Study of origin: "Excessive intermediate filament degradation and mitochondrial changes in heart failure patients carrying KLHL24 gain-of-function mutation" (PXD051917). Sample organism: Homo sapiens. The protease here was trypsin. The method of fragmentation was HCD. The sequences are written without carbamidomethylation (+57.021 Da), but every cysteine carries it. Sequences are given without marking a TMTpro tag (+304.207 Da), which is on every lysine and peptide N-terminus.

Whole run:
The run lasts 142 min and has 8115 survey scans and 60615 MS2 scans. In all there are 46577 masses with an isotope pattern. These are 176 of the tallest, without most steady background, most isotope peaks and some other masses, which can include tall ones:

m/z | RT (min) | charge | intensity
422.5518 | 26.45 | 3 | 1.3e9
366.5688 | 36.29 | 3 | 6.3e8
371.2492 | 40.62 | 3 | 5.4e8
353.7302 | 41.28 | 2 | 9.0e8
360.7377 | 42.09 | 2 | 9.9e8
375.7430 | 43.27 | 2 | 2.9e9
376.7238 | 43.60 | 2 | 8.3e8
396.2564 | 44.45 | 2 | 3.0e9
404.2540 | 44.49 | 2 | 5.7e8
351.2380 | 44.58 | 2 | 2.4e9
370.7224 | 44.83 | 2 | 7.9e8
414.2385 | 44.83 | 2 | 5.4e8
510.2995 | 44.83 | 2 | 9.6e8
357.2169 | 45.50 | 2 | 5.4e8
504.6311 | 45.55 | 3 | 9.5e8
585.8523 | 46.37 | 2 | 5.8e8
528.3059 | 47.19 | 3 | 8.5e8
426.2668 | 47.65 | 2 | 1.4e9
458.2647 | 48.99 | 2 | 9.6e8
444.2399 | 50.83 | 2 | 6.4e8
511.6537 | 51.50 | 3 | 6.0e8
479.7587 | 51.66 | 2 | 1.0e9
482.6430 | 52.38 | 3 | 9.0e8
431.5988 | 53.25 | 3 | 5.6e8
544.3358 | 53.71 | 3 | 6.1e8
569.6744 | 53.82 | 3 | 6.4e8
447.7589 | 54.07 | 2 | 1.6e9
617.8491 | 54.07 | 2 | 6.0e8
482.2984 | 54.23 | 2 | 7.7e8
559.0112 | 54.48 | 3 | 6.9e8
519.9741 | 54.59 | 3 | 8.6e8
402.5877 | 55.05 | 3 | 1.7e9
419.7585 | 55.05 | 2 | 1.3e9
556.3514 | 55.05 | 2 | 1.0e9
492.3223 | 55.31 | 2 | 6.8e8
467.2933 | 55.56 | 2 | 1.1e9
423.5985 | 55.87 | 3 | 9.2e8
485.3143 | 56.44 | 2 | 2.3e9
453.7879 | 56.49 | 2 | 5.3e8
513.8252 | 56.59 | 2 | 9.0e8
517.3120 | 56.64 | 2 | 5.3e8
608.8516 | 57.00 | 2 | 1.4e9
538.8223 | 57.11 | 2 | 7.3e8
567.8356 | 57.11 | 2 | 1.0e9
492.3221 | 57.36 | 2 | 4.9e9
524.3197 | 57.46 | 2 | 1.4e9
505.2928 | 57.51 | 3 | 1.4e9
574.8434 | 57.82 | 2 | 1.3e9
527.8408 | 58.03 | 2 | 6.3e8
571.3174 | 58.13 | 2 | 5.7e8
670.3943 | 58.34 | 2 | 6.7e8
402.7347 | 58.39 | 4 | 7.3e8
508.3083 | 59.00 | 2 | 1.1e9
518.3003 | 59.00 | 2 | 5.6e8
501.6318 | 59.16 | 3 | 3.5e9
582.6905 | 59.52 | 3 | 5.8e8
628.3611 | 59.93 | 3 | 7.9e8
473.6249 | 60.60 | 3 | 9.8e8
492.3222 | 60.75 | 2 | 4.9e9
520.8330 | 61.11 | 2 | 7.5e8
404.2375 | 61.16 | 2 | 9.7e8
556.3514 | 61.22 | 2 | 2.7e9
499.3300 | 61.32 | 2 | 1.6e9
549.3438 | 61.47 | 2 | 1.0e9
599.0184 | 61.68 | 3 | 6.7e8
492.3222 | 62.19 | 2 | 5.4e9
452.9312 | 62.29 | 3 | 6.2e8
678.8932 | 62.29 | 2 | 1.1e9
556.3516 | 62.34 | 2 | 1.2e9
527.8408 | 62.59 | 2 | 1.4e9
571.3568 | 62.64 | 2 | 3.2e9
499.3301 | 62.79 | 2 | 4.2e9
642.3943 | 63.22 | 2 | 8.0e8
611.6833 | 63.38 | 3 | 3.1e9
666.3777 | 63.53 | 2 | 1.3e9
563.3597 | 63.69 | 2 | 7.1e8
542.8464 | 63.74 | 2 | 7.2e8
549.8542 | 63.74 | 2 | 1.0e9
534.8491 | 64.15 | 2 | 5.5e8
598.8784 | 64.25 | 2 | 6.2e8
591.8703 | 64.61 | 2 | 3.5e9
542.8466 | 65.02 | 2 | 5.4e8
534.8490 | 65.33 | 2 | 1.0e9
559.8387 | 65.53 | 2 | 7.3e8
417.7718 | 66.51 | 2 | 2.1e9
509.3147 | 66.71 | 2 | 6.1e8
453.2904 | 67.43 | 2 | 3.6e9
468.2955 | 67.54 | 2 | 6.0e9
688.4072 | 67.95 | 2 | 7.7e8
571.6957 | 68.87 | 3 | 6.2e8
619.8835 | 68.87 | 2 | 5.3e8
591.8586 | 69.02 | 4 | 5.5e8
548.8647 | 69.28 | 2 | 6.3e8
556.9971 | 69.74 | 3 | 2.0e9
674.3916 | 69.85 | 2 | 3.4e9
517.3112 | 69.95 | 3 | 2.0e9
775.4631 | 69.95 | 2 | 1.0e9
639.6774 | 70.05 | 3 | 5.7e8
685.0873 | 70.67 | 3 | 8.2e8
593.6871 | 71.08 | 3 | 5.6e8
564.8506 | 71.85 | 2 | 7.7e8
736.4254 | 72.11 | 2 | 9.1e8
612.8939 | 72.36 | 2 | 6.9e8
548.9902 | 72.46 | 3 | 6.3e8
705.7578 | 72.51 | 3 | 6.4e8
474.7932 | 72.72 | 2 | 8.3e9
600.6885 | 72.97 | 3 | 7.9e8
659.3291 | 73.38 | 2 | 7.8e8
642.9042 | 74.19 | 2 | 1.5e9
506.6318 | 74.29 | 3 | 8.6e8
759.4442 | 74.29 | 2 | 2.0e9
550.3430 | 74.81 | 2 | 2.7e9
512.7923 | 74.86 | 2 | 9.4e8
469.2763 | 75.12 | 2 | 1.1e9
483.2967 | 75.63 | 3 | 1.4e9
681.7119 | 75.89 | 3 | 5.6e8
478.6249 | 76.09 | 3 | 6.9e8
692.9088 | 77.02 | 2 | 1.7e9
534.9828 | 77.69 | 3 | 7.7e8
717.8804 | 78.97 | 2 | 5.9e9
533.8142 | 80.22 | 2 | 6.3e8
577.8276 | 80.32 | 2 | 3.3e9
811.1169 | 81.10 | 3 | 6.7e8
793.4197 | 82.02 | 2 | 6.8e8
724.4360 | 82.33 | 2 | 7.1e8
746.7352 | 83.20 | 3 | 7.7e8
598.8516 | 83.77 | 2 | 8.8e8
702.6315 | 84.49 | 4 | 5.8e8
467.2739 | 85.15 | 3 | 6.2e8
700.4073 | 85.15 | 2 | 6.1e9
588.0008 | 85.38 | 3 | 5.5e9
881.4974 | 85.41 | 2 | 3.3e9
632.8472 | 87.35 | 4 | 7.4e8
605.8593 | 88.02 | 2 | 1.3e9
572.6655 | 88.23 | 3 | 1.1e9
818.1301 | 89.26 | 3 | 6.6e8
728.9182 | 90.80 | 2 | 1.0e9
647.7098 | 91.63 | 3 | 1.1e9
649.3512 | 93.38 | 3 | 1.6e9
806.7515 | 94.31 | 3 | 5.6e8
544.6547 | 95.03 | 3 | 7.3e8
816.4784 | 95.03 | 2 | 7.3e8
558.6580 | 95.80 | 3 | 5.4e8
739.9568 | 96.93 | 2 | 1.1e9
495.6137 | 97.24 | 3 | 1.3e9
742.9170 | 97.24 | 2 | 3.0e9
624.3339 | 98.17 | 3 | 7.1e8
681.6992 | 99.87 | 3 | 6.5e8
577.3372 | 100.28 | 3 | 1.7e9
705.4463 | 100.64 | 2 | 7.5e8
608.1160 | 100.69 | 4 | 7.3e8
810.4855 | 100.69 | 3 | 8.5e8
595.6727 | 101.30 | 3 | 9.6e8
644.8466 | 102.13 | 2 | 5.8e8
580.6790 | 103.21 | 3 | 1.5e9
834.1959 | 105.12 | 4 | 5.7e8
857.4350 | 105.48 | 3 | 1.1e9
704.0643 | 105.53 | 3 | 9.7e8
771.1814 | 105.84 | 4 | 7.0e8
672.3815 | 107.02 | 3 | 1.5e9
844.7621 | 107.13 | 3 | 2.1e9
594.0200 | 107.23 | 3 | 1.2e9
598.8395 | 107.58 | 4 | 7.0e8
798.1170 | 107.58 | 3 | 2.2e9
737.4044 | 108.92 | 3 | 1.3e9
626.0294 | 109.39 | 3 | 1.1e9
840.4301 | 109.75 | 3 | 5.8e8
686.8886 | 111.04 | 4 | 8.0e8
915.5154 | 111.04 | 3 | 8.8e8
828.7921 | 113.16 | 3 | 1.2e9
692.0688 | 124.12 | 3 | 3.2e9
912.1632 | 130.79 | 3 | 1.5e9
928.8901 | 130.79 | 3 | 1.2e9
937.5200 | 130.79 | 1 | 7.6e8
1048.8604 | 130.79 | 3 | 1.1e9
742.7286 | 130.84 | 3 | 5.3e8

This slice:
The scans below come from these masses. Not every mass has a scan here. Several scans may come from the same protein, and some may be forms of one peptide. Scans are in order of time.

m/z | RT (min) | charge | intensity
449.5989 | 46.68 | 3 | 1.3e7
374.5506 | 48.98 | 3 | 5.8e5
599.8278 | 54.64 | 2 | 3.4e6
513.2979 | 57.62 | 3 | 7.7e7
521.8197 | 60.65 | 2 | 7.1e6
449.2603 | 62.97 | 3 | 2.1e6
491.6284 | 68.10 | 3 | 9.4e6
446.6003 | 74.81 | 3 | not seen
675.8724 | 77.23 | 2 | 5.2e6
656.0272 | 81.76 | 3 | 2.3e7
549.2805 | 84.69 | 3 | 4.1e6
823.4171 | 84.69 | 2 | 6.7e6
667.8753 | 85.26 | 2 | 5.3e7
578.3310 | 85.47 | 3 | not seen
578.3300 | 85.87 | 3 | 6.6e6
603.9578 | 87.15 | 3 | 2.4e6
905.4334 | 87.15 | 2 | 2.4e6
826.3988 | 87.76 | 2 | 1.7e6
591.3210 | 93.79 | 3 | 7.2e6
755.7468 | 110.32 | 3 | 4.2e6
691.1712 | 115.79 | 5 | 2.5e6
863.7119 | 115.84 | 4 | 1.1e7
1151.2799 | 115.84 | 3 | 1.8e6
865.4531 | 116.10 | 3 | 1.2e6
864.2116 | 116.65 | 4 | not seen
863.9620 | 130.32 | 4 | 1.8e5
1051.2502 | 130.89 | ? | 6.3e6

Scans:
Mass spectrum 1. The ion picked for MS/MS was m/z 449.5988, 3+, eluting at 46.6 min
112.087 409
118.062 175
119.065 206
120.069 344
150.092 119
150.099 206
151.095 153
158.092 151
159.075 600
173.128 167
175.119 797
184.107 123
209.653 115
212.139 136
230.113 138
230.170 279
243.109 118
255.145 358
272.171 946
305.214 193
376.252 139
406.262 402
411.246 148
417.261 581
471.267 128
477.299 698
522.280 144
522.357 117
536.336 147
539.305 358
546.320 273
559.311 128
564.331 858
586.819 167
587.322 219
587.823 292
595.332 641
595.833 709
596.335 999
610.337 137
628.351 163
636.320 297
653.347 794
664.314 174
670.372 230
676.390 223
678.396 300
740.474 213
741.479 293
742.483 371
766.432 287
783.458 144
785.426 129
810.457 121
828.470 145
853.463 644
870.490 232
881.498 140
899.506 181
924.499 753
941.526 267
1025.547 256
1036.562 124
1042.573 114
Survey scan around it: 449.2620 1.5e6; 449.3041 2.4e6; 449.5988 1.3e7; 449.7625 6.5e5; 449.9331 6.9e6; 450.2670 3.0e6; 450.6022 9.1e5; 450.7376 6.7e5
Fragment matches:
mz,ion
175.119,y1 +R
272.171,y2 +P
670.372,y5 +NQR
783.458,y6 +L
870.490,y7 +S
941.526,y8 +A
471.267,y8++
406.262,b1 +T
477.299,b2 +A
564.331,b3 +S
158.092,y1-NH3
255.145,y2-NH3
411.246,y3-NH3
539.305,y4-NH3
653.347,y5-NH3
766.432,y6-NH3
853.463,y7-NH3
924.499,y8-NH3
546.320,b3-H2O
536.336,a3
159.075,internal AS
243.109,internal NQ
112.087,imm. R-NH3
305.214,whole tag
Possible peptides:
1. TASLNQRPR (99%)
From: Abl interactor 1 (ABI1, Q8IZP0)

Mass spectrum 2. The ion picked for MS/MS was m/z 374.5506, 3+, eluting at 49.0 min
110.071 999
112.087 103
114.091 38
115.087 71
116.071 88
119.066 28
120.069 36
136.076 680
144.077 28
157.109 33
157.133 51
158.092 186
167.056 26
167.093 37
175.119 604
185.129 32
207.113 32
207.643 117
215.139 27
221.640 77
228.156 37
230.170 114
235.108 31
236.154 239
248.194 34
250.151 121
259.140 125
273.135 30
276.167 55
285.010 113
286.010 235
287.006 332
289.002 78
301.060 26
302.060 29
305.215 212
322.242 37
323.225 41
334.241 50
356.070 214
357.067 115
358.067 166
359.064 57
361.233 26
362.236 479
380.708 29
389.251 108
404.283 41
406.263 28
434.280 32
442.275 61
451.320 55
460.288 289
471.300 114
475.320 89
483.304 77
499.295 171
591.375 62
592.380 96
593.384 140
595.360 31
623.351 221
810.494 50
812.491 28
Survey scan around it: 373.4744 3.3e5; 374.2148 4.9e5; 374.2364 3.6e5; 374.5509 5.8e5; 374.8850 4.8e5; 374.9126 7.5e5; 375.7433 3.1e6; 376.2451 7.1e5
Fragment matches:
mz,ion
175.119,y1 +R
276.167,y2 +T
389.251,y3 +I
460.288,y4 +A
623.351,y5 +Y
380.708,y6++ +H
362.236,b1 +G
499.295,b2 +H
250.151,b2++
157.109,y1-H2O
158.092,y1-NH3
259.140,y2-NH3
442.275,y4-H2O
221.640,y4-H2O++
334.241,a1
471.300,a2
157.133,internal AI-CO
185.129,internal AI
207.113,internal YA-CO
215.139,internal IT
235.108,internal YA
110.071,imm. H
112.087,imm. R-NH3
136.076,imm. Y
305.215,whole tag
Possible peptides:
1. GHYAITR (99%)
From: E3 ubiquitin-protein ligase RNF216 (RNF216, Q9NWF9)

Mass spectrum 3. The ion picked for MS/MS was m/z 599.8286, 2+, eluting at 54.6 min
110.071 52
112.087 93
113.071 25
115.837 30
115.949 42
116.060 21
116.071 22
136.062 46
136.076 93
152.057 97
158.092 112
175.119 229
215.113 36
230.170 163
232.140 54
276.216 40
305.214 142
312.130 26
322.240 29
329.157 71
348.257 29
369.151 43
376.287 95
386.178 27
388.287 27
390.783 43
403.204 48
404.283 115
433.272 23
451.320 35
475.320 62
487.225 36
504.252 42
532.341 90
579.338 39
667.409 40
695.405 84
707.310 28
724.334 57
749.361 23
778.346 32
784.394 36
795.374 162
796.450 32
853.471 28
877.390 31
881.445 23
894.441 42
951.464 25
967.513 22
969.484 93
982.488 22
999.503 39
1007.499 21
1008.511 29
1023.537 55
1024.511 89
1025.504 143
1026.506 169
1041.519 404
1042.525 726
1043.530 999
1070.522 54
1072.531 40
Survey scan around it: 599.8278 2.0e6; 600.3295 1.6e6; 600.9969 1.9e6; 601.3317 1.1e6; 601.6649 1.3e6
Fragment matches:
mz,ion
175.119,y1 +R
232.140,y2 +G
403.204,y4 +GN
504.252,y5 +T
724.334,y7 +GY
795.374,y8 +A
404.283,b1 +V
475.320,b2 +A
532.341,b3 +G
695.405,b4 +Y
796.450,b5 +T
853.471,b6 +G
967.513,b7 +N
158.092,y1-NH3
215.113,y2-NH3
329.157,y3-NH3
386.178,y4-NH3
487.225,y5-NH3
707.310,y7-NH3
778.346,y8-NH3
376.287,a1
667.409,a4
112.087,imm. R-NH3
136.076,imm. Y
305.214,whole tag
Possible peptides:
1. VAGYTGNGR (99%)
From: Nidogen-1 (NID1, P14543)

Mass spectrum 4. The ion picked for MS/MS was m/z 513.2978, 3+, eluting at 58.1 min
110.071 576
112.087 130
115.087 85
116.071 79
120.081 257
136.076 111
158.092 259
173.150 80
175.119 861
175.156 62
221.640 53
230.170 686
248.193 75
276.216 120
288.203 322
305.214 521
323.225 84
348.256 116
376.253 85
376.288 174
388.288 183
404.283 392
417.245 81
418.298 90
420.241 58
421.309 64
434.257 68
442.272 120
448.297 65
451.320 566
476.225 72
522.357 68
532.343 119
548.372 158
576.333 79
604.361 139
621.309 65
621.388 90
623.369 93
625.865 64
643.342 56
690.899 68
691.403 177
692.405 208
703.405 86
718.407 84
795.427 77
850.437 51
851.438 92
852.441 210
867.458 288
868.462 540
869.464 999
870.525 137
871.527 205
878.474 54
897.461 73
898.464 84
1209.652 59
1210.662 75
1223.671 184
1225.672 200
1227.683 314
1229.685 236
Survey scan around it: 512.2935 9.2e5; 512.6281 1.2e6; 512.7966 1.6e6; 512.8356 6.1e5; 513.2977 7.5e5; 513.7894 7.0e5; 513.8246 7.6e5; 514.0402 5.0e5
Fragment matches: none made
Possible peptides: unassigned

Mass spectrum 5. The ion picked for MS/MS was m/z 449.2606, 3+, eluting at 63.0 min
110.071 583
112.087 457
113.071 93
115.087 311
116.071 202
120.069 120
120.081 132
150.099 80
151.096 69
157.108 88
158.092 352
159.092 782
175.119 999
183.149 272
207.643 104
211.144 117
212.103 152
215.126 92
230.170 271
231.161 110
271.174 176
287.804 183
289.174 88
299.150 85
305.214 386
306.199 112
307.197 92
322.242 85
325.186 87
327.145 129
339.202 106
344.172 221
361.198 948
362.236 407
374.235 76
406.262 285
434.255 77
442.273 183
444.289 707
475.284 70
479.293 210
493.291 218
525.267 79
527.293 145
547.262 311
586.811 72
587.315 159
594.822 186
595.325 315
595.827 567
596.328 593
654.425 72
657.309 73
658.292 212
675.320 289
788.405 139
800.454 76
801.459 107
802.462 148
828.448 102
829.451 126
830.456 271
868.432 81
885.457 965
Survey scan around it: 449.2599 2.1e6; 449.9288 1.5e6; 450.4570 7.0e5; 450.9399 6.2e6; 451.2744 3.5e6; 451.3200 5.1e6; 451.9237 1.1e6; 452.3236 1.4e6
Fragment matches:
mz,ion
175.119,y1 +R
361.198,y2 +W
547.262,y4 +GE
675.320,y5 +Q
788.405,y6 +L
885.457,y7 +P
231.161,b1++ +R
493.291,b6++
157.108,y1-H2O
158.092,y1-NH3
344.172,y2-NH3
657.309,y5-H2O
658.292,y5-NH3
868.432,y7-NH3
271.174,b2-NH3++
654.425,b3-NH3
339.202,internal PLQ
525.267,internal PLQGE
112.087,imm. R-NH3
159.092,imm. W
305.214,whole tag
Possible peptides:
1. RPLQGEWR (99%)
From: RNA-binding protein 12B (RBM12B, Q8IXT5)

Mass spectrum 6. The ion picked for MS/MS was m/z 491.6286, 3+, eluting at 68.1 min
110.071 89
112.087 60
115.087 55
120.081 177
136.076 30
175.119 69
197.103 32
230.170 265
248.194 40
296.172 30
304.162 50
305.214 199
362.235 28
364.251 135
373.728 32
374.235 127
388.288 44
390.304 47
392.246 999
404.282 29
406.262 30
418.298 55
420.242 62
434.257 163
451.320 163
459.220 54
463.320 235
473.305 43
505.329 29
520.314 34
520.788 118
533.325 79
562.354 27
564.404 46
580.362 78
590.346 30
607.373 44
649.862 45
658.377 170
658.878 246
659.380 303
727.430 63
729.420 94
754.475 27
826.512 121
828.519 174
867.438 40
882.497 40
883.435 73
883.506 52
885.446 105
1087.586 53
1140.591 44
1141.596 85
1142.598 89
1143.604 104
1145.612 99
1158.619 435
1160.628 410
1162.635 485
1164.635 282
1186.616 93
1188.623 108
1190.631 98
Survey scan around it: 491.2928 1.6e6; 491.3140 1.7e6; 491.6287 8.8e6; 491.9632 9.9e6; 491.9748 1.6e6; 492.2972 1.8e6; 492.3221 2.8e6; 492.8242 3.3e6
Fragment matches:
mz,ion
451.320,y1 +K
580.362,y2 +E
727.430,y3 +F
520.314,y6++ +VGR
434.257,b1 +E
533.325,b2 +V
590.346,b3 +G
373.728,b4++ +R
729.420,b4-NH3
406.262,a1
505.329,a2
562.354,a3
112.087,imm. R-NH3
120.081,imm. F
305.214,whole tag
Possible peptides:
1. EVGRFEK (90%)
From: Sorting nexin-2 (SNX2, O60749)

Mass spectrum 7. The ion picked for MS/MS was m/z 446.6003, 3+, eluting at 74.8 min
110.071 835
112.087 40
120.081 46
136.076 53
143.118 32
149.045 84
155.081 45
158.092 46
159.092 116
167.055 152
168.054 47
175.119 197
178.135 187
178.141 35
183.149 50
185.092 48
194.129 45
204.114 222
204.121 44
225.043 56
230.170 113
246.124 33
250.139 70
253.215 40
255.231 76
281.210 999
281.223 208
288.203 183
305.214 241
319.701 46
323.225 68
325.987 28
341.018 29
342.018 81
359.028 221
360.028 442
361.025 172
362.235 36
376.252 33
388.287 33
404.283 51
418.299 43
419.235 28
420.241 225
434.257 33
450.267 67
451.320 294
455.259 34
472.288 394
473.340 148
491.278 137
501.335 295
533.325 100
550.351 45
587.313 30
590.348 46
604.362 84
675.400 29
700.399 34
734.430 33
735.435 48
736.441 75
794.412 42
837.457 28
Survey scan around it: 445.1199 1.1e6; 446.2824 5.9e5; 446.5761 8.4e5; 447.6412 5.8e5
Fragment matches:
mz,ion
175.119,y1 +R
472.288,y4 +PIS
587.313,y5 +D
700.399,y6 +I
837.457,y7 +H
419.235,y7++
501.335,b2 +PV
319.701,b3++ +H
158.092,y1-NH3
455.259,y4-NH3
473.340,a2
110.071,imm. H
112.087,imm. R-NH3
305.214,whole tag
Possible peptides:
1. PVHIDPISR (98%)
From: RNA-binding protein 12B (RBM12B, Q8IXT5)

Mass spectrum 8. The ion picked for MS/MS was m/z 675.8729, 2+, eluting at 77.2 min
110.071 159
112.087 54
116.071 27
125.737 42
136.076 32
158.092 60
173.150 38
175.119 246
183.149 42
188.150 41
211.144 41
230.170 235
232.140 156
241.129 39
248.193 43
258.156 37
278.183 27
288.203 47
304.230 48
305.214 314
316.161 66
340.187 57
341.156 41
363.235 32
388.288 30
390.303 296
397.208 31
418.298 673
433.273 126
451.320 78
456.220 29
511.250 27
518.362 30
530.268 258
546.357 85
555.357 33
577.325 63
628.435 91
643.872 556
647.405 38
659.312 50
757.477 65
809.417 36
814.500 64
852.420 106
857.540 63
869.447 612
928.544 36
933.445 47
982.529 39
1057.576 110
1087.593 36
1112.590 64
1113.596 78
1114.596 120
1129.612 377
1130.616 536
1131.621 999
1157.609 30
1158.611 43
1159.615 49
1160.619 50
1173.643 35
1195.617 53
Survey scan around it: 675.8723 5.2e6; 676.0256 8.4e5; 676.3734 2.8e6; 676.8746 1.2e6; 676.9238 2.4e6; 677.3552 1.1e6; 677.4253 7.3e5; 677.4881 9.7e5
Fragment matches:
mz,ion
175.119,y1 +R
933.445,y8
418.298,b1 +L
628.435,b3 +PL
757.477,b4 +E
814.500,b5 +G
928.544,b6 +N
158.092,y1-NH3
258.156,y2-CH4SO
530.268,y5-CH4SO
659.312,y6-CH4SO
869.447,y8-CH4SO
1158.611,b8-H2O
390.303,a1
643.872,parent-CH4SO++
340.187,internal PLE
397.208,internal PLEG
511.250,internal PLEGN
112.087,imm. R-NH3
305.214,whole tag
1159.615,b8-H2O isotope
1160.619,b8-H2O 2nd isotope
Possible peptides:
1. LPLEGNTM(+15.99)R (99%)
From: Nidogen-1 (NID1, P14543)

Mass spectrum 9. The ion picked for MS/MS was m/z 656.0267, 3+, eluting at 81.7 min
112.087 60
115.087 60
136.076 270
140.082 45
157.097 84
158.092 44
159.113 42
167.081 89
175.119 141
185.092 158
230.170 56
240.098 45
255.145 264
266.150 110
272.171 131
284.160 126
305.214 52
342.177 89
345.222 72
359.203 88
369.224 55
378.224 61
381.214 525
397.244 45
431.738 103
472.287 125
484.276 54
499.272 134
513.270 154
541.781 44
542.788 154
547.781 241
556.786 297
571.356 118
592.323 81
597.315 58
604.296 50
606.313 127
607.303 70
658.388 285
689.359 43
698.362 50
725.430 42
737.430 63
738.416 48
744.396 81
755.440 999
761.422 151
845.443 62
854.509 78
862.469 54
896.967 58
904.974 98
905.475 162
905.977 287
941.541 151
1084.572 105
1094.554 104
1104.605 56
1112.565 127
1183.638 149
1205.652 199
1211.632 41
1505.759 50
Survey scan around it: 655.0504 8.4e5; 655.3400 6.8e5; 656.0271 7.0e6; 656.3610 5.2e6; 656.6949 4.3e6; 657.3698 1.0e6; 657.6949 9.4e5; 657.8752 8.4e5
Fragment matches:
mz,ion
175.119,y1 +R
272.171,y2 +P
359.203,y3 +S
472.287,y4 +L
571.356,y5 +V
658.388,y6 +S
755.440,y7 +P
378.224,y7++
854.509,y8 +V
941.541,y9 +S
1104.605,y10 +Y
1205.652,y11 +T
1505.759,y15
761.422,b5
381.214,b5++
862.469,b6 +T
431.738,b6++
513.270,b7++ +Y
1112.565,b8 +S
556.786,b8++
1211.632,b9 +V
698.362,b11++ +PS
158.092,y1-NH3
255.145,y2-NH3
342.177,y3-NH3
737.430,y7-H2O
738.416,y7-NH3
744.396,b5-NH3
845.443,b6-NH3
1094.554,b8-H2O
547.781,b8-H2O++
597.315,b9-H2O++
689.359,b11-H2O++
1084.572,a8
1183.638,a9
157.097,internal PS-CO
167.081,internal PS-H2O
185.092,internal PS
266.150,internal SVP-H2O
284.160,internal SVP
397.244,internal PSVL
484.276,internal PSVLS
112.087,imm. R-NH3
136.076,imm. Y
305.214,whole tag
Possible peptides:
1. RGGADTYSVPSVLSPR (99%)
From: Nidogen-1 (NID1, P14543)

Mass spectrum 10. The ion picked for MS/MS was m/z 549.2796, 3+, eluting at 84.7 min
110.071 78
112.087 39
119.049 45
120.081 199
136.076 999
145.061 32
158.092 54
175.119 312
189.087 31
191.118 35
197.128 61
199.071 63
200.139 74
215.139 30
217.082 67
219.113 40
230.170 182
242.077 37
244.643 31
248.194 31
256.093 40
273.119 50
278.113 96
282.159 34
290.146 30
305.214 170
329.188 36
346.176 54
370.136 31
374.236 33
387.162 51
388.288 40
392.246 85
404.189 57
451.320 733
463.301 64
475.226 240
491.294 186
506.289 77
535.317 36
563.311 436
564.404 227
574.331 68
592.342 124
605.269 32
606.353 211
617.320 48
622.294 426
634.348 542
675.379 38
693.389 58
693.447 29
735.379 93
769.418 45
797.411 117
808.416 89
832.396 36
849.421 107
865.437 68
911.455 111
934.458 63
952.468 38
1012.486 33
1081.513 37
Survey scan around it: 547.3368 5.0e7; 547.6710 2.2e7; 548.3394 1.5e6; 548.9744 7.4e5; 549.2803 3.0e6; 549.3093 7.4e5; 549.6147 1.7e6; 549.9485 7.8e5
Fragment matches:
mz,ion
175.119,y1 +R
290.146,y2 +D
404.189,y3 +N
475.226,y4 +A
622.294,y5 +F
735.379,y6 +I
849.421,y7 +N
1012.486,y8 +Y
392.246,b1 +S
506.289,b2 +N
563.311,b3 +G
634.348,b4 +A
797.411,b5 +Y
911.455,b6 +N
158.092,y1-NH3
273.119,y2-NH3
387.162,y3-NH3
605.269,y5-NH3
832.396,y7-NH3
617.320,b4-NH3
535.317,a3
606.353,a4
769.418,a5
191.118,internal FA-CO
219.113,internal FA
278.113,internal YN
112.087,imm. R-NH3
120.081,imm. F
136.076,imm. Y
305.214,whole tag
Possible peptides:
1. SNGAYNIFANDR (99%)
From: Nidogen-1 (NID1, P14543)
Probably mixed in: WTTDGSEIK/3 at m/z 548.97, with y1 451.320, y2 564.404, b2 592.342, b3 693.389, y3 693.447, b4 808.416, b5 865.437, b6 952.468, b7 1081.513

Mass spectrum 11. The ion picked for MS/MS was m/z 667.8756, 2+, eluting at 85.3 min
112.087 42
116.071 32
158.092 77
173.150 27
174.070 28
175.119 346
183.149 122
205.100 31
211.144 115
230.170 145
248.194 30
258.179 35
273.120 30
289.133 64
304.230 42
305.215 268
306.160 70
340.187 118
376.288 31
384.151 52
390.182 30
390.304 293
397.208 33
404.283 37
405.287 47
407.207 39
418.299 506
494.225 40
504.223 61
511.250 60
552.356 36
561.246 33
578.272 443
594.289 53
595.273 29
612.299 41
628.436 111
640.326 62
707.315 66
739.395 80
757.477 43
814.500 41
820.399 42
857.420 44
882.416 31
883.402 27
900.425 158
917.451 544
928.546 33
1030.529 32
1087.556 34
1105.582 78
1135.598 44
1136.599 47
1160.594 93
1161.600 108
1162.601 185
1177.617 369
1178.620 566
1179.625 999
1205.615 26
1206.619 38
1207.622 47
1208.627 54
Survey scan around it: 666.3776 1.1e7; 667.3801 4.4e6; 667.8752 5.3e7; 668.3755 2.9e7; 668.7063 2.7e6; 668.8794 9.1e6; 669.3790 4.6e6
Relative to scan 8, the neutral mass is about 15.99 Da lighter. The peaks in common include that scan's b1, b3, b4, b5, b6 and y1. Moved by the same mass: that scan's y8 to 917.451.
Fragment matches:
mz,ion
175.119,y1 +R
306.160,y2 +M
407.207,y3 +T
578.272,y5 +GN
707.315,y6 +E
820.399,y7 +L
917.451,y8 +P
418.299,b1 +L
628.436,b3 +PL
757.477,b4 +E
814.500,b5 +G
928.546,b6 +N
158.092,y1-NH3
289.133,y2-NH3
390.182,y3-NH3
504.223,y4-NH3
561.246,y5-NH3
900.425,y8-NH3
390.304,a1
183.149,internal PL-CO
211.144,internal PL
273.120,internal GNT
340.187,internal PLE
397.208,internal PLEG
511.250,internal PLEGN
612.299,internal PLEGNT
112.087,imm. R-NH3
305.215,whole tag
Possible peptides:
1. LPLEGNTMR (99%)
From: Nidogen-1 (NID1, P14543)

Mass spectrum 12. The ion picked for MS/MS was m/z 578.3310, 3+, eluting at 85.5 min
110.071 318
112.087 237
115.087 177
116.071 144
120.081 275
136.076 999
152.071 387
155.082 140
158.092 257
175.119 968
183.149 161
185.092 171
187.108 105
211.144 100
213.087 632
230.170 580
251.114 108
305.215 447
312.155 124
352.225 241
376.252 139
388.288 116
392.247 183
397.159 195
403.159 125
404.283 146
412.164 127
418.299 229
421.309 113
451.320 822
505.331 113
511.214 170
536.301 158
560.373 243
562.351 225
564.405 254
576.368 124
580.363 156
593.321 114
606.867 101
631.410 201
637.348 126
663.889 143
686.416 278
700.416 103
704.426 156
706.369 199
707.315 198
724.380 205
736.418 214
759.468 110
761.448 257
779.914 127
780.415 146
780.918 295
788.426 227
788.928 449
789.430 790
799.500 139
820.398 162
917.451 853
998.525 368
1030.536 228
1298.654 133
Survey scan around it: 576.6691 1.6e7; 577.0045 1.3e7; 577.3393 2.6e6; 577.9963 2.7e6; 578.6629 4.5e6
Compared with scan 11, this peptide measures about 398.23 Da heavier. The peaks in common include that scan's b1, y1, y6, y7 and y8.
Fragment matches:
mz,ion
175.119,y1 +R
707.315,y6
820.398,y7 +L
917.451,y8 +P
1030.536,y9 +L
418.299,b1 +I
352.225,b3++ +ER
606.867,b8++
663.889,b9++ +N
158.092,y1-NH3
1298.654,y11-NH3
686.416,b3-NH3
799.500,b4-NH3
112.087,imm. R-NH3
305.215,whole tag
Possible peptides:
1. IERLPLEGNTMR (99%)
From: Nidogen-1 (NID1, P14543)

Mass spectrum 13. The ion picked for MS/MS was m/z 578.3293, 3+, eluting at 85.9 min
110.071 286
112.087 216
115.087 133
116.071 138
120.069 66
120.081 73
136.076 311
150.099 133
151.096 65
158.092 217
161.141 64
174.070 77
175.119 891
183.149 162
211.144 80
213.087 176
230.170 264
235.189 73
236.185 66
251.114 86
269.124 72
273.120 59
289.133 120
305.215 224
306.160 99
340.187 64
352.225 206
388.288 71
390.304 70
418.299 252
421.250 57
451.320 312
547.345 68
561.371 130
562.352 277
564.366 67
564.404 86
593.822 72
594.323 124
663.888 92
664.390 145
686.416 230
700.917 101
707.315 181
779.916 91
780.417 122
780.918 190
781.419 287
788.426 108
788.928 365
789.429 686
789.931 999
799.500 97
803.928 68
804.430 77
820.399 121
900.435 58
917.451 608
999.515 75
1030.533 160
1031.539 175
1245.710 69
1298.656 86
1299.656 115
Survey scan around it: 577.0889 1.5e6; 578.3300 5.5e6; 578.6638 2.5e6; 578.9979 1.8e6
The same precursor as scan 12 and at about the same time. Shared peaks include scan 12's b1, b3++, b9++, y1, y6, y7, y8 and y9.
Fragment matches:
mz,ion
175.119,y1 +R
306.160,y2 +M
707.315,y6
820.399,y7 +L
917.451,y8 +P
1030.533,y9 +L
593.822,y10++ +R
418.299,b1 +I
547.345,b2 +E
352.225,b3++ +R
663.888,b9++
158.092,y1-NH3
289.133,y2-NH3
1298.656,y11-NH3
686.416,b3-NH3
799.500,b4-NH3
390.304,a1
273.120,internal GNT
340.187,internal PLE
112.087,imm. R-NH3
305.215,whole tag
664.390,b9++ isotope
1031.539,y9 isotope
1299.656,y11-NH3 isotope
Possible peptides:
1. IERLPLEGNTMR (99%)
From: Nidogen-1 (NID1, P14543)

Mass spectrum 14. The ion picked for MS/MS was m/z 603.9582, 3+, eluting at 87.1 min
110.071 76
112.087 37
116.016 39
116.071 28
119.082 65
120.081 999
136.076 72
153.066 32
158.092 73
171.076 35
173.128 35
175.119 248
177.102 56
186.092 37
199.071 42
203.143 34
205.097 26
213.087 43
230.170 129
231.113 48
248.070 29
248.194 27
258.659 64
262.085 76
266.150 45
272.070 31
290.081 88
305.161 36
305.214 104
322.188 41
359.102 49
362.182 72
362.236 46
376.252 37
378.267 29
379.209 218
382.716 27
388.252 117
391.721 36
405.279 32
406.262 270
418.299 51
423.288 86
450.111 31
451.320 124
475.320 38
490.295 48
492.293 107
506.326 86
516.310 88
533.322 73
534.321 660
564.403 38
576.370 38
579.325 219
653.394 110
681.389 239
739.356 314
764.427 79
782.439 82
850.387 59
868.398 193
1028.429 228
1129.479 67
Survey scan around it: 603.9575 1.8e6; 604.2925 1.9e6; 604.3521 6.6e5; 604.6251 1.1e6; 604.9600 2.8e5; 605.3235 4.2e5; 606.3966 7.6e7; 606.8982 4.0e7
Fragment matches:
mz,ion
175.119,y1 +R
322.188,y2 +F
379.209,y3 +G
492.293,y4 +I
579.325,y5 +S
739.356,y6 +C
868.398,y7 +E
1028.429,y8 +C
1129.479,y9 +T
406.262,b1 +T
534.321,b2 +Q
681.389,b3 +F
782.439,b4 +T
158.092,y1-NH3
305.161,y2-NH3
362.182,y3-NH3
850.387,y7-H2O
516.310,b2-H2O
764.427,b4-H2O
378.267,a1
506.326,a2
653.394,a3
177.102,internal GF-CO
205.097,internal GF
248.070,internal CS
262.085,internal TC
272.070,internal CE-H2O
290.081,internal CE
450.111,internal CEC
112.087,imm. R-NH3
120.081,imm. F
305.214,whole tag
Possible peptides:
1. TQFTCECSIGFR (99%)
From: Nidogen-1 (NID1, P14543)

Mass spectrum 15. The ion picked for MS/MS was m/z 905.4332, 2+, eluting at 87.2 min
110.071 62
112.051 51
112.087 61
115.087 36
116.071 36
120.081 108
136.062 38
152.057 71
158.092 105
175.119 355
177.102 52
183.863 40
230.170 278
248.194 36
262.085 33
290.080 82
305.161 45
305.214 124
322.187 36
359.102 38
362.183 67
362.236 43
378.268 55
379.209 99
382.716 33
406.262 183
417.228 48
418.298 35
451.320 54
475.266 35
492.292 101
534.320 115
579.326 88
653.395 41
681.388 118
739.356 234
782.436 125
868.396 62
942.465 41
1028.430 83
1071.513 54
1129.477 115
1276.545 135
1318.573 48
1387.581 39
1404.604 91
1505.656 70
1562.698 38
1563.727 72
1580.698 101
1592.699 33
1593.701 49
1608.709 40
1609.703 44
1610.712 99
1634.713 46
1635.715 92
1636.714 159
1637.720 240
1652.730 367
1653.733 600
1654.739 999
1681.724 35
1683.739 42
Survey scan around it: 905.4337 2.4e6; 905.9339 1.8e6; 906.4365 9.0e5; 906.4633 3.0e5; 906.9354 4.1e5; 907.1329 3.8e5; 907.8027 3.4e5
Same neutral mass as scan 14, at another charge and at about the same time. Shared peaks include scan 14's y2, y3, y4, y5, y6, y7, y8 and y9.
Fragment matches:
mz,ion
175.119,y1 +R
322.187,y2 +F
379.209,y3 +G
492.292,y4 +I
579.326,y5 +S
739.356,y6 +C
868.396,y7 +E
1028.430,y8 +C
1129.477,y9 +T
1276.545,y10 +F
1404.604,y11 +Q
406.262,b1 +T
534.320,b2 +Q
681.388,b3 +F
782.436,b4 +T
942.465,b5 +C
1071.513,b6 +E
1318.573,b8 +CS
158.092,y1-NH3
305.161,y2-NH3
362.183,y3-NH3
475.266,y4-NH3
1387.581,y11-NH3
378.268,a1
653.395,a3
112.087,imm. R-NH3
120.081,imm. F
305.214,whole tag
Possible peptides:
1. TQFTCECSIGFR (99%)
From: Nidogen-1 (NID1, P14543)

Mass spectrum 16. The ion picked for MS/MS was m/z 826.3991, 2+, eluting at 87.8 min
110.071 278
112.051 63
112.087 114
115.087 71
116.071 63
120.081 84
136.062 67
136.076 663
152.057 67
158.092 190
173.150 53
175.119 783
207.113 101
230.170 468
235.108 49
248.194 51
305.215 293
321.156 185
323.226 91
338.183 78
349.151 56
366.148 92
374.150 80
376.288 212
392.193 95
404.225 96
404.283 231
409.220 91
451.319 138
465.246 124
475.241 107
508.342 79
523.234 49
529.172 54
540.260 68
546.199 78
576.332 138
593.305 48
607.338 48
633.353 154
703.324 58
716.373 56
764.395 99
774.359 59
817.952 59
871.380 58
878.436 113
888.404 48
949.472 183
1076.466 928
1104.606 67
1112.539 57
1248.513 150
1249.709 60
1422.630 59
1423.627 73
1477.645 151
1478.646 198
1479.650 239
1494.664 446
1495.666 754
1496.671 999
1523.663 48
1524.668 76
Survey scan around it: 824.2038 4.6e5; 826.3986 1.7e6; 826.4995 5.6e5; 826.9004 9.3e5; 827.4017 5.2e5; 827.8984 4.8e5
Fragment matches:
mz,ion
175.119,y1 +R
338.183,y2 +Y
409.220,y3 +A
540.260,y4 +M
703.324,y5 +Y
774.359,y6 +A
888.404,y7 +N
1076.466,y9 +GM
1248.513,y11 +GD
404.283,b1 +V
576.332,b3 +GD
633.353,b4 +G
764.395,b5 +M
878.436,b6 +N
949.472,b7 +A
1112.539,b8 +Y
158.092,y1-NH3
321.156,y2-NH3
392.193,y3-NH3
523.234,y4-NH3
871.380,y7-NH3
376.288,a1
207.113,internal AY-CO
235.108,internal AY
349.151,internal NAY
366.148,internal AYM
374.150,internal GMNA
112.087,imm. R-NH3
136.076,imm. Y
305.215,whole tag
Possible peptides:
1. VGDGMNAYMAYR (99%)
From: Sorting nexin-2 (SNX2, O60749)

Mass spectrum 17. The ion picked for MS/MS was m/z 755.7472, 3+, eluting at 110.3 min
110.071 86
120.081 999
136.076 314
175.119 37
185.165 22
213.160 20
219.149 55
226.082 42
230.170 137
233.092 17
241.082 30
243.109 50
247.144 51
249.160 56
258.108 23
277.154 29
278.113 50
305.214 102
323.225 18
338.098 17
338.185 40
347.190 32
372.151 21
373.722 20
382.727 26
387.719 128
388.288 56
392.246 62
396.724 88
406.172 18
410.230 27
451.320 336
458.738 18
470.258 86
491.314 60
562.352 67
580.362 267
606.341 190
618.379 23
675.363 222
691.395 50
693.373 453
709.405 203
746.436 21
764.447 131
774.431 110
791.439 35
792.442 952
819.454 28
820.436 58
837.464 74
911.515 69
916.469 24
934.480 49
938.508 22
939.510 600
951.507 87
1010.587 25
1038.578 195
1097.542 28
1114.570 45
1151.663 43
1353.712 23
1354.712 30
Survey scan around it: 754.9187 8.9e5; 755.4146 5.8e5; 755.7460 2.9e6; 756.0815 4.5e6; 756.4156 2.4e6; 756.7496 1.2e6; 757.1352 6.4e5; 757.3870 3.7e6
Fragment matches:
mz,ion
451.320,y1 +K
580.362,y2 +E
709.405,y3 +E
837.464,y4 +Q
951.507,y5 +N
1114.570,y6 +Y
392.246,b1 +S
491.314,b2 +V
606.341,b3 +D
693.373,b4 +S
792.442,b5 +V
939.510,b6 +F
1038.578,b7 +V
1151.663,b8 +L
562.352,y2-H2O
691.395,y3-H2O
819.454,y4-H2O
820.436,y4-NH3
410.230,y4-H2O++
934.480,y5-NH3
1097.542,y6-NH3
675.363,b4-H2O
774.431,b5-H2O
764.447,a5
911.515,a6
1010.587,a7
185.165,internal VL-CO
213.160,internal VL
219.149,internal VF-CO
243.109,internal NQ
247.144,internal VF
249.160,internal LY-CO
258.108,internal QE
277.154,internal LY
278.113,internal YN
372.151,internal NQE
406.172,internal YNQ
120.081,imm. F
136.076,imm. Y
305.214,whole tag
Possible peptides:
1. SVDSVFVLYNQEEK (99%)
From: Nidogen-1 (NID1, P14543)

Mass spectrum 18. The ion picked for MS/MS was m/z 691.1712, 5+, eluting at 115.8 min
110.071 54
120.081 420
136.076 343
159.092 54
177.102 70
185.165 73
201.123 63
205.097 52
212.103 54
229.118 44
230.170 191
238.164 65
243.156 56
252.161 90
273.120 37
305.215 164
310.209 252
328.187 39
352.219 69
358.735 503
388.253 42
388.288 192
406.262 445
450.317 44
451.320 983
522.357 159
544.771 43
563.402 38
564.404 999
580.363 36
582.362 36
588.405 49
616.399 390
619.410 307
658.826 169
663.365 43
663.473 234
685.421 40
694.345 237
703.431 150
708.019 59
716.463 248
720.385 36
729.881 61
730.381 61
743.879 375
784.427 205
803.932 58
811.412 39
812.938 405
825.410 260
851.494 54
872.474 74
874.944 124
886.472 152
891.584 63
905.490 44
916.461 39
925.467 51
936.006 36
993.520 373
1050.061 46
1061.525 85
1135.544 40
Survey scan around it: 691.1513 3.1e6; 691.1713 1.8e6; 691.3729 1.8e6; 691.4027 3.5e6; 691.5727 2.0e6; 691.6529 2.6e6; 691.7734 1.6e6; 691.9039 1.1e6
Fragment matches:
mz,ion
451.320,y1 +K
522.357,y2 +A
619.410,y3 +P
310.209,y3++
716.463,y4 +P
358.735,y4++
886.472,b4
544.771,b6++ +SD
658.826,b8++ +ID
694.345,b9++ +A
743.879,b10++ +V
825.410,b11++ +Y
874.944,b12++ +V
925.467,b13++ +T
1061.525,b16++ +TNG
916.461,b13-H2O++
201.123,internal VT
229.118,internal DI
273.120,internal TNG
120.081,imm. F
136.076,imm. Y
305.215,whole tag
Possible peptides:
1. FYDRSDIDAVYVTTNGIIATSEPPAK (99%)
From: Nidogen-1 (NID1, P14543)

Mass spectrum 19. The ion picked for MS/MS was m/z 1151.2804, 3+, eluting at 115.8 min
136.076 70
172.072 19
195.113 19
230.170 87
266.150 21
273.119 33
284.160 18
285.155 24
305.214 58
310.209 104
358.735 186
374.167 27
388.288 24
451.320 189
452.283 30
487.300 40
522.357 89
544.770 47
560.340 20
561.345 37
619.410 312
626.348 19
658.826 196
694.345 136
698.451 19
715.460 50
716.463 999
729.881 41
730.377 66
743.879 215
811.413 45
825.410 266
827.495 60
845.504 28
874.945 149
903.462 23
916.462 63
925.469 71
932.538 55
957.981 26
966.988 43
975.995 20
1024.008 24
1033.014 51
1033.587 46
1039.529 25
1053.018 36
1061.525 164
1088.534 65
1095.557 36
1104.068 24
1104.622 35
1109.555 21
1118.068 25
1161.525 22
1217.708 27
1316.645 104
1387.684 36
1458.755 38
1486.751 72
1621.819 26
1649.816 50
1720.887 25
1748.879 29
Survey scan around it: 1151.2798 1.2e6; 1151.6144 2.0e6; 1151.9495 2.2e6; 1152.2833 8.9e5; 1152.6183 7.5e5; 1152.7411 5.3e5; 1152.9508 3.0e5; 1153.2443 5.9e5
Same neutral mass as scan 18, at another charge and at about the same time. Shared peaks include that scan's b13++, b16++, y1, y2, y3, y3++, y4 and y4++.
Fragment matches:
mz,ion
451.320,y1 +K
522.357,y2 +A
619.410,y3 +P
310.209,y3++
716.463,y4 +P
358.735,y4++
845.504,y5 +E
932.538,y6 +S
1033.587,y7 +T
1104.622,y8 +A
1217.708,y9 +I
452.283,b1 +F
730.377,b3 +YD
1088.534,b6 +RSD
544.770,b6++
1316.645,b8 +ID
658.826,b8++
1387.684,b9 +A
694.345,b9++
1486.751,b10 +V
743.879,b10++
1649.816,b11 +Y
825.410,b11++
1748.879,b12 +V
874.945,b12++
925.469,b13++ +T
975.995,b14++ +T
1033.014,b15++ +N
1061.525,b16++ +G
1118.068,b17++ +I
698.451,y4-H2O
827.495,y5-H2O
916.462,b13-H2O++
966.988,b14-H2O++
1024.008,b15-H2O++
1053.018,b16-NH3++
1109.555,b17-NH3++
1458.755,a10
1621.819,a11
1720.887,a12
172.072,internal NG
195.113,internal PP
266.150,internal PPA
273.119,internal TNG
285.155,internal NGI
374.167,internal TTNG
136.076,imm. Y
305.214,whole tag
Possible peptides:
1. FYDRSDIDAVYVTTNGIIATSEPPAK (99%)
From: Nidogen-1 (NID1, P14543)

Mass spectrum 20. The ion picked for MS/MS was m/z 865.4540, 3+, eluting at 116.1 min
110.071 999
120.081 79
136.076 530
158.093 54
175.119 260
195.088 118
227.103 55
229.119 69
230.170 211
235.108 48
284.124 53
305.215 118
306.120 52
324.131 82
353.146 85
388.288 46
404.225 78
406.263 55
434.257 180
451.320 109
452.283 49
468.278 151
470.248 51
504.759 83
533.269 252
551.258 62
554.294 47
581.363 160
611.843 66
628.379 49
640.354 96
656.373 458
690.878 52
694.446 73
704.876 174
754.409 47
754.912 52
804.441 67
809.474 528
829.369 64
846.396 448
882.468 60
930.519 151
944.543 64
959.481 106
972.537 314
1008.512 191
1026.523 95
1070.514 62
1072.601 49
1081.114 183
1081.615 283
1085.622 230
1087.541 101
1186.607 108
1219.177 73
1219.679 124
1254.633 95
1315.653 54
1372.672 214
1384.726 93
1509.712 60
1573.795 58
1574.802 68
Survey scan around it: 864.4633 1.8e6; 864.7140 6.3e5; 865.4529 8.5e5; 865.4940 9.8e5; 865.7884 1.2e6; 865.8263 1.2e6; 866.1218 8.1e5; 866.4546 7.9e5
Fragment matches:
mz,ion
175.119,y1 +R
404.225,y3 +QT
533.269,y4 +E
846.396,y7 +PTD
959.481,y8 +I
1087.541,y9 +Q
1186.607,y10 +V
1315.653,y11 +E
1372.672,y12 +G
468.278,b1 +Y
581.363,b2 +L
694.446,b3 +L
809.474,b4 +D
972.537,b5 +Y
1085.622,b6 +L
611.843,b7++ +H
640.354,b8++ +G
704.876,b9++ +E
754.409,b10++ +V
158.093,y1-NH3
829.369,y7-NH3
1070.514,y9-NH3
944.543,a5
195.088,internal HG
229.119,internal LD
306.120,internal HGE-H2O
324.131,internal HGE
110.071,imm. H
136.076,imm. Y
305.215,whole tag
754.912,b10++ isotope
Possible peptides:
1. YLLDYLHGEVQIPTDEQTR (99%)
From: BTB/POZ domain-containing protein KCTD18 (KCTD18, Q6PI47)

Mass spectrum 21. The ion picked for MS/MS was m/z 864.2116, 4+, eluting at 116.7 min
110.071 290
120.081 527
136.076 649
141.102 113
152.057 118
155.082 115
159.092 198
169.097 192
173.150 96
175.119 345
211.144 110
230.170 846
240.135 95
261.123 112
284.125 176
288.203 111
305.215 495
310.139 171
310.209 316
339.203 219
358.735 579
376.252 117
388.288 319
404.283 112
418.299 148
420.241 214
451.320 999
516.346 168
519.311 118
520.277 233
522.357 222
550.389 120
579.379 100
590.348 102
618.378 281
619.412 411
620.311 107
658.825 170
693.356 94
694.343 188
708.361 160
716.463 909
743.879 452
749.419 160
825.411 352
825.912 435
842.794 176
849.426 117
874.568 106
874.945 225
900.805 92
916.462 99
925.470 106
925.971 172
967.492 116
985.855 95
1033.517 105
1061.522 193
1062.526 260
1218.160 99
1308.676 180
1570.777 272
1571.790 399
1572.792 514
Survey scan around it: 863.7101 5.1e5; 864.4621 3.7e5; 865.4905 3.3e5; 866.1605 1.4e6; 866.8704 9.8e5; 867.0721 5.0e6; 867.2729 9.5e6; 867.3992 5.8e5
Fragment matches:
mz,ion
451.320,y1 +K
522.357,y2 +A
619.412,y3 +P
310.209,y3++
716.463,y4 +P
358.735,y4++
658.825,b8++
694.343,b9++ +A
743.879,b10++ +V
825.411,b11++ +Y
874.945,b12++ +V
925.470,b13++ +T
1061.522,b16++ +TNG
916.462,b13-H2O++
141.102,internal PA-CO
169.097,internal PA
120.081,imm. F
136.076,imm. Y
305.215,whole tag
825.912,b11++ isotope
925.971,b13++ isotope
Possible peptides:
1. FYDRSDIDAVYVTTNGIIATSEPPAK via the M+2 peak (85%)
From: Nidogen-1 (NID1, P14543)

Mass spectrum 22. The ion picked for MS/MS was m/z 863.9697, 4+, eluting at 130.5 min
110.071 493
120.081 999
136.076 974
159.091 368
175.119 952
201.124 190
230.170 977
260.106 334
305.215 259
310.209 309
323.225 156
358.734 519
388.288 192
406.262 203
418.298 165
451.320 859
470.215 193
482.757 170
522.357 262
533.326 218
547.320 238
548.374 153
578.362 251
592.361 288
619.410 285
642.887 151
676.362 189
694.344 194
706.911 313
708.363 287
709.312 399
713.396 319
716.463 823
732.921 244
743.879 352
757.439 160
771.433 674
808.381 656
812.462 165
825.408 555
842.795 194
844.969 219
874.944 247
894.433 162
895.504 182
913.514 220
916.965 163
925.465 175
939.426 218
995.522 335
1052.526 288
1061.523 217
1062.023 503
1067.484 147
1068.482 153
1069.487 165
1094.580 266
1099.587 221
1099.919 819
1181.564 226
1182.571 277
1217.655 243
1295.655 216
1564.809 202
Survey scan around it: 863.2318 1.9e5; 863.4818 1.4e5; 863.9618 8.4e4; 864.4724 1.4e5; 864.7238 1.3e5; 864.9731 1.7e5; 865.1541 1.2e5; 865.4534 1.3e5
Fragment matches:
mz,ion
451.320,y1 +K
522.357,y2 +A
619.410,y3 +P
310.209,y3++
716.463,y4 +P
358.734,y4++
694.344,b9++
743.879,b10++ +V
825.408,b11++ +Y
874.944,b12++ +V
925.465,b13++ +T
1061.523,b16++ +TNG
1052.526,b16-H2O++
1295.655,b21-NH3++
120.081,imm. F
136.076,imm. Y
305.215,whole tag
1062.023,b16++ isotope
Possible peptides:
1. FYDRSDIDAVYVTTNGIIATSEPPAK via the M+1 peak (75%)
2. FYDRSDIDAVYVTTN(+0.98)GIIATSEPPAK (15%)
Either deamidation, or the instrument picked a heavier isotope.
From: Nidogen-1 (NID1, P14543)

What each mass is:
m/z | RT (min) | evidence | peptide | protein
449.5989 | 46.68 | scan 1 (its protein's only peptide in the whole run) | TASLNQRPR | ABI1 (rests on one peptide)
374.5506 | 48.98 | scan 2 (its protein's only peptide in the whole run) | GHYAITR | RNF216 (rests on one peptide)
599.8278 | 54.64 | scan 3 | VAGYTGNGR | NID1
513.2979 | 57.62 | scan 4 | unlabelled | -
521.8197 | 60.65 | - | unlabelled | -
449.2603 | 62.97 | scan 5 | RPLQGEWR | RBM12B
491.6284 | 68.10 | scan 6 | EVGRFEK | SNX2
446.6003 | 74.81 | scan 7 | PVHIDPISR | RBM12B
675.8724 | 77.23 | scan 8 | LPLEGNTM(+15.99)R | NID1
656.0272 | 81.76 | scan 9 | RGGADTYSVPSVLSPR | NID1
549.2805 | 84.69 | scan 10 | SNGAYNIFANDR | NID1
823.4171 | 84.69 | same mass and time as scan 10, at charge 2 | SNGAYNIFANDR | NID1
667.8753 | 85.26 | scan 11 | LPLEGNTMR | NID1
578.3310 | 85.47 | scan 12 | IERLPLEGNTMR | NID1
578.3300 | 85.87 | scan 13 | IERLPLEGNTMR | NID1
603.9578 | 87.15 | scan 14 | TQFTCECSIGFR | NID1
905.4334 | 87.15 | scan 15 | TQFTCECSIGFR | NID1
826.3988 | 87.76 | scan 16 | VGDGMNAYMAYR | SNX2
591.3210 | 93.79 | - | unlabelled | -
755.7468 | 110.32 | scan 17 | SVDSVFVLYNQEEK | NID1
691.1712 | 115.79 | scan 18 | FYDRSDIDAVYVTTNGIIATSEPPAK | NID1
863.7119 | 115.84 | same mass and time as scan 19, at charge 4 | FYDRSDIDAVYVTTNGIIATSEPPAK | NID1
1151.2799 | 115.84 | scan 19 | FYDRSDIDAVYVTTNGIIATSEPPAK | NID1
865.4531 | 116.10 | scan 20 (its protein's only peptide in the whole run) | YLLDYLHGEVQIPTDEQTR | KCTD18 (rests on one peptide)
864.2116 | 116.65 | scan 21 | FYDRSDIDAVYVTTNGIIATSEPPAK via the M+2 peak | NID1
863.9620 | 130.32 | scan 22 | FYDRSDIDAVYVTTNGIIATSEPPAK via the M+1 peak (uncertain) | NID1
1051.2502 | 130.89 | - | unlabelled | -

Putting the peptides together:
- Scans 3, 8, 9, 10, 11, 12, 13, 14, 15, 17, 18, 19, 21 and 22: 8 peptides of Nidogen-1 (NID1, P14543). These scans cover residues 65-90, 232-243, 320-335, 415-423, 634-647, 691-702 and 954-965 of its 1247 residues.
- Scans 5 and 7: 2 peptides of RNA-binding protein 12B (RBM12B, Q8IXT5). These scans cover residues 352-360 and 685-692 of its 1001 residues.
- Scans 6 and 16: 2 peptides of Sorting nexin-2 (SNX2, O60749). These scans cover residues 152-163 and 474-480 of its 519 residues.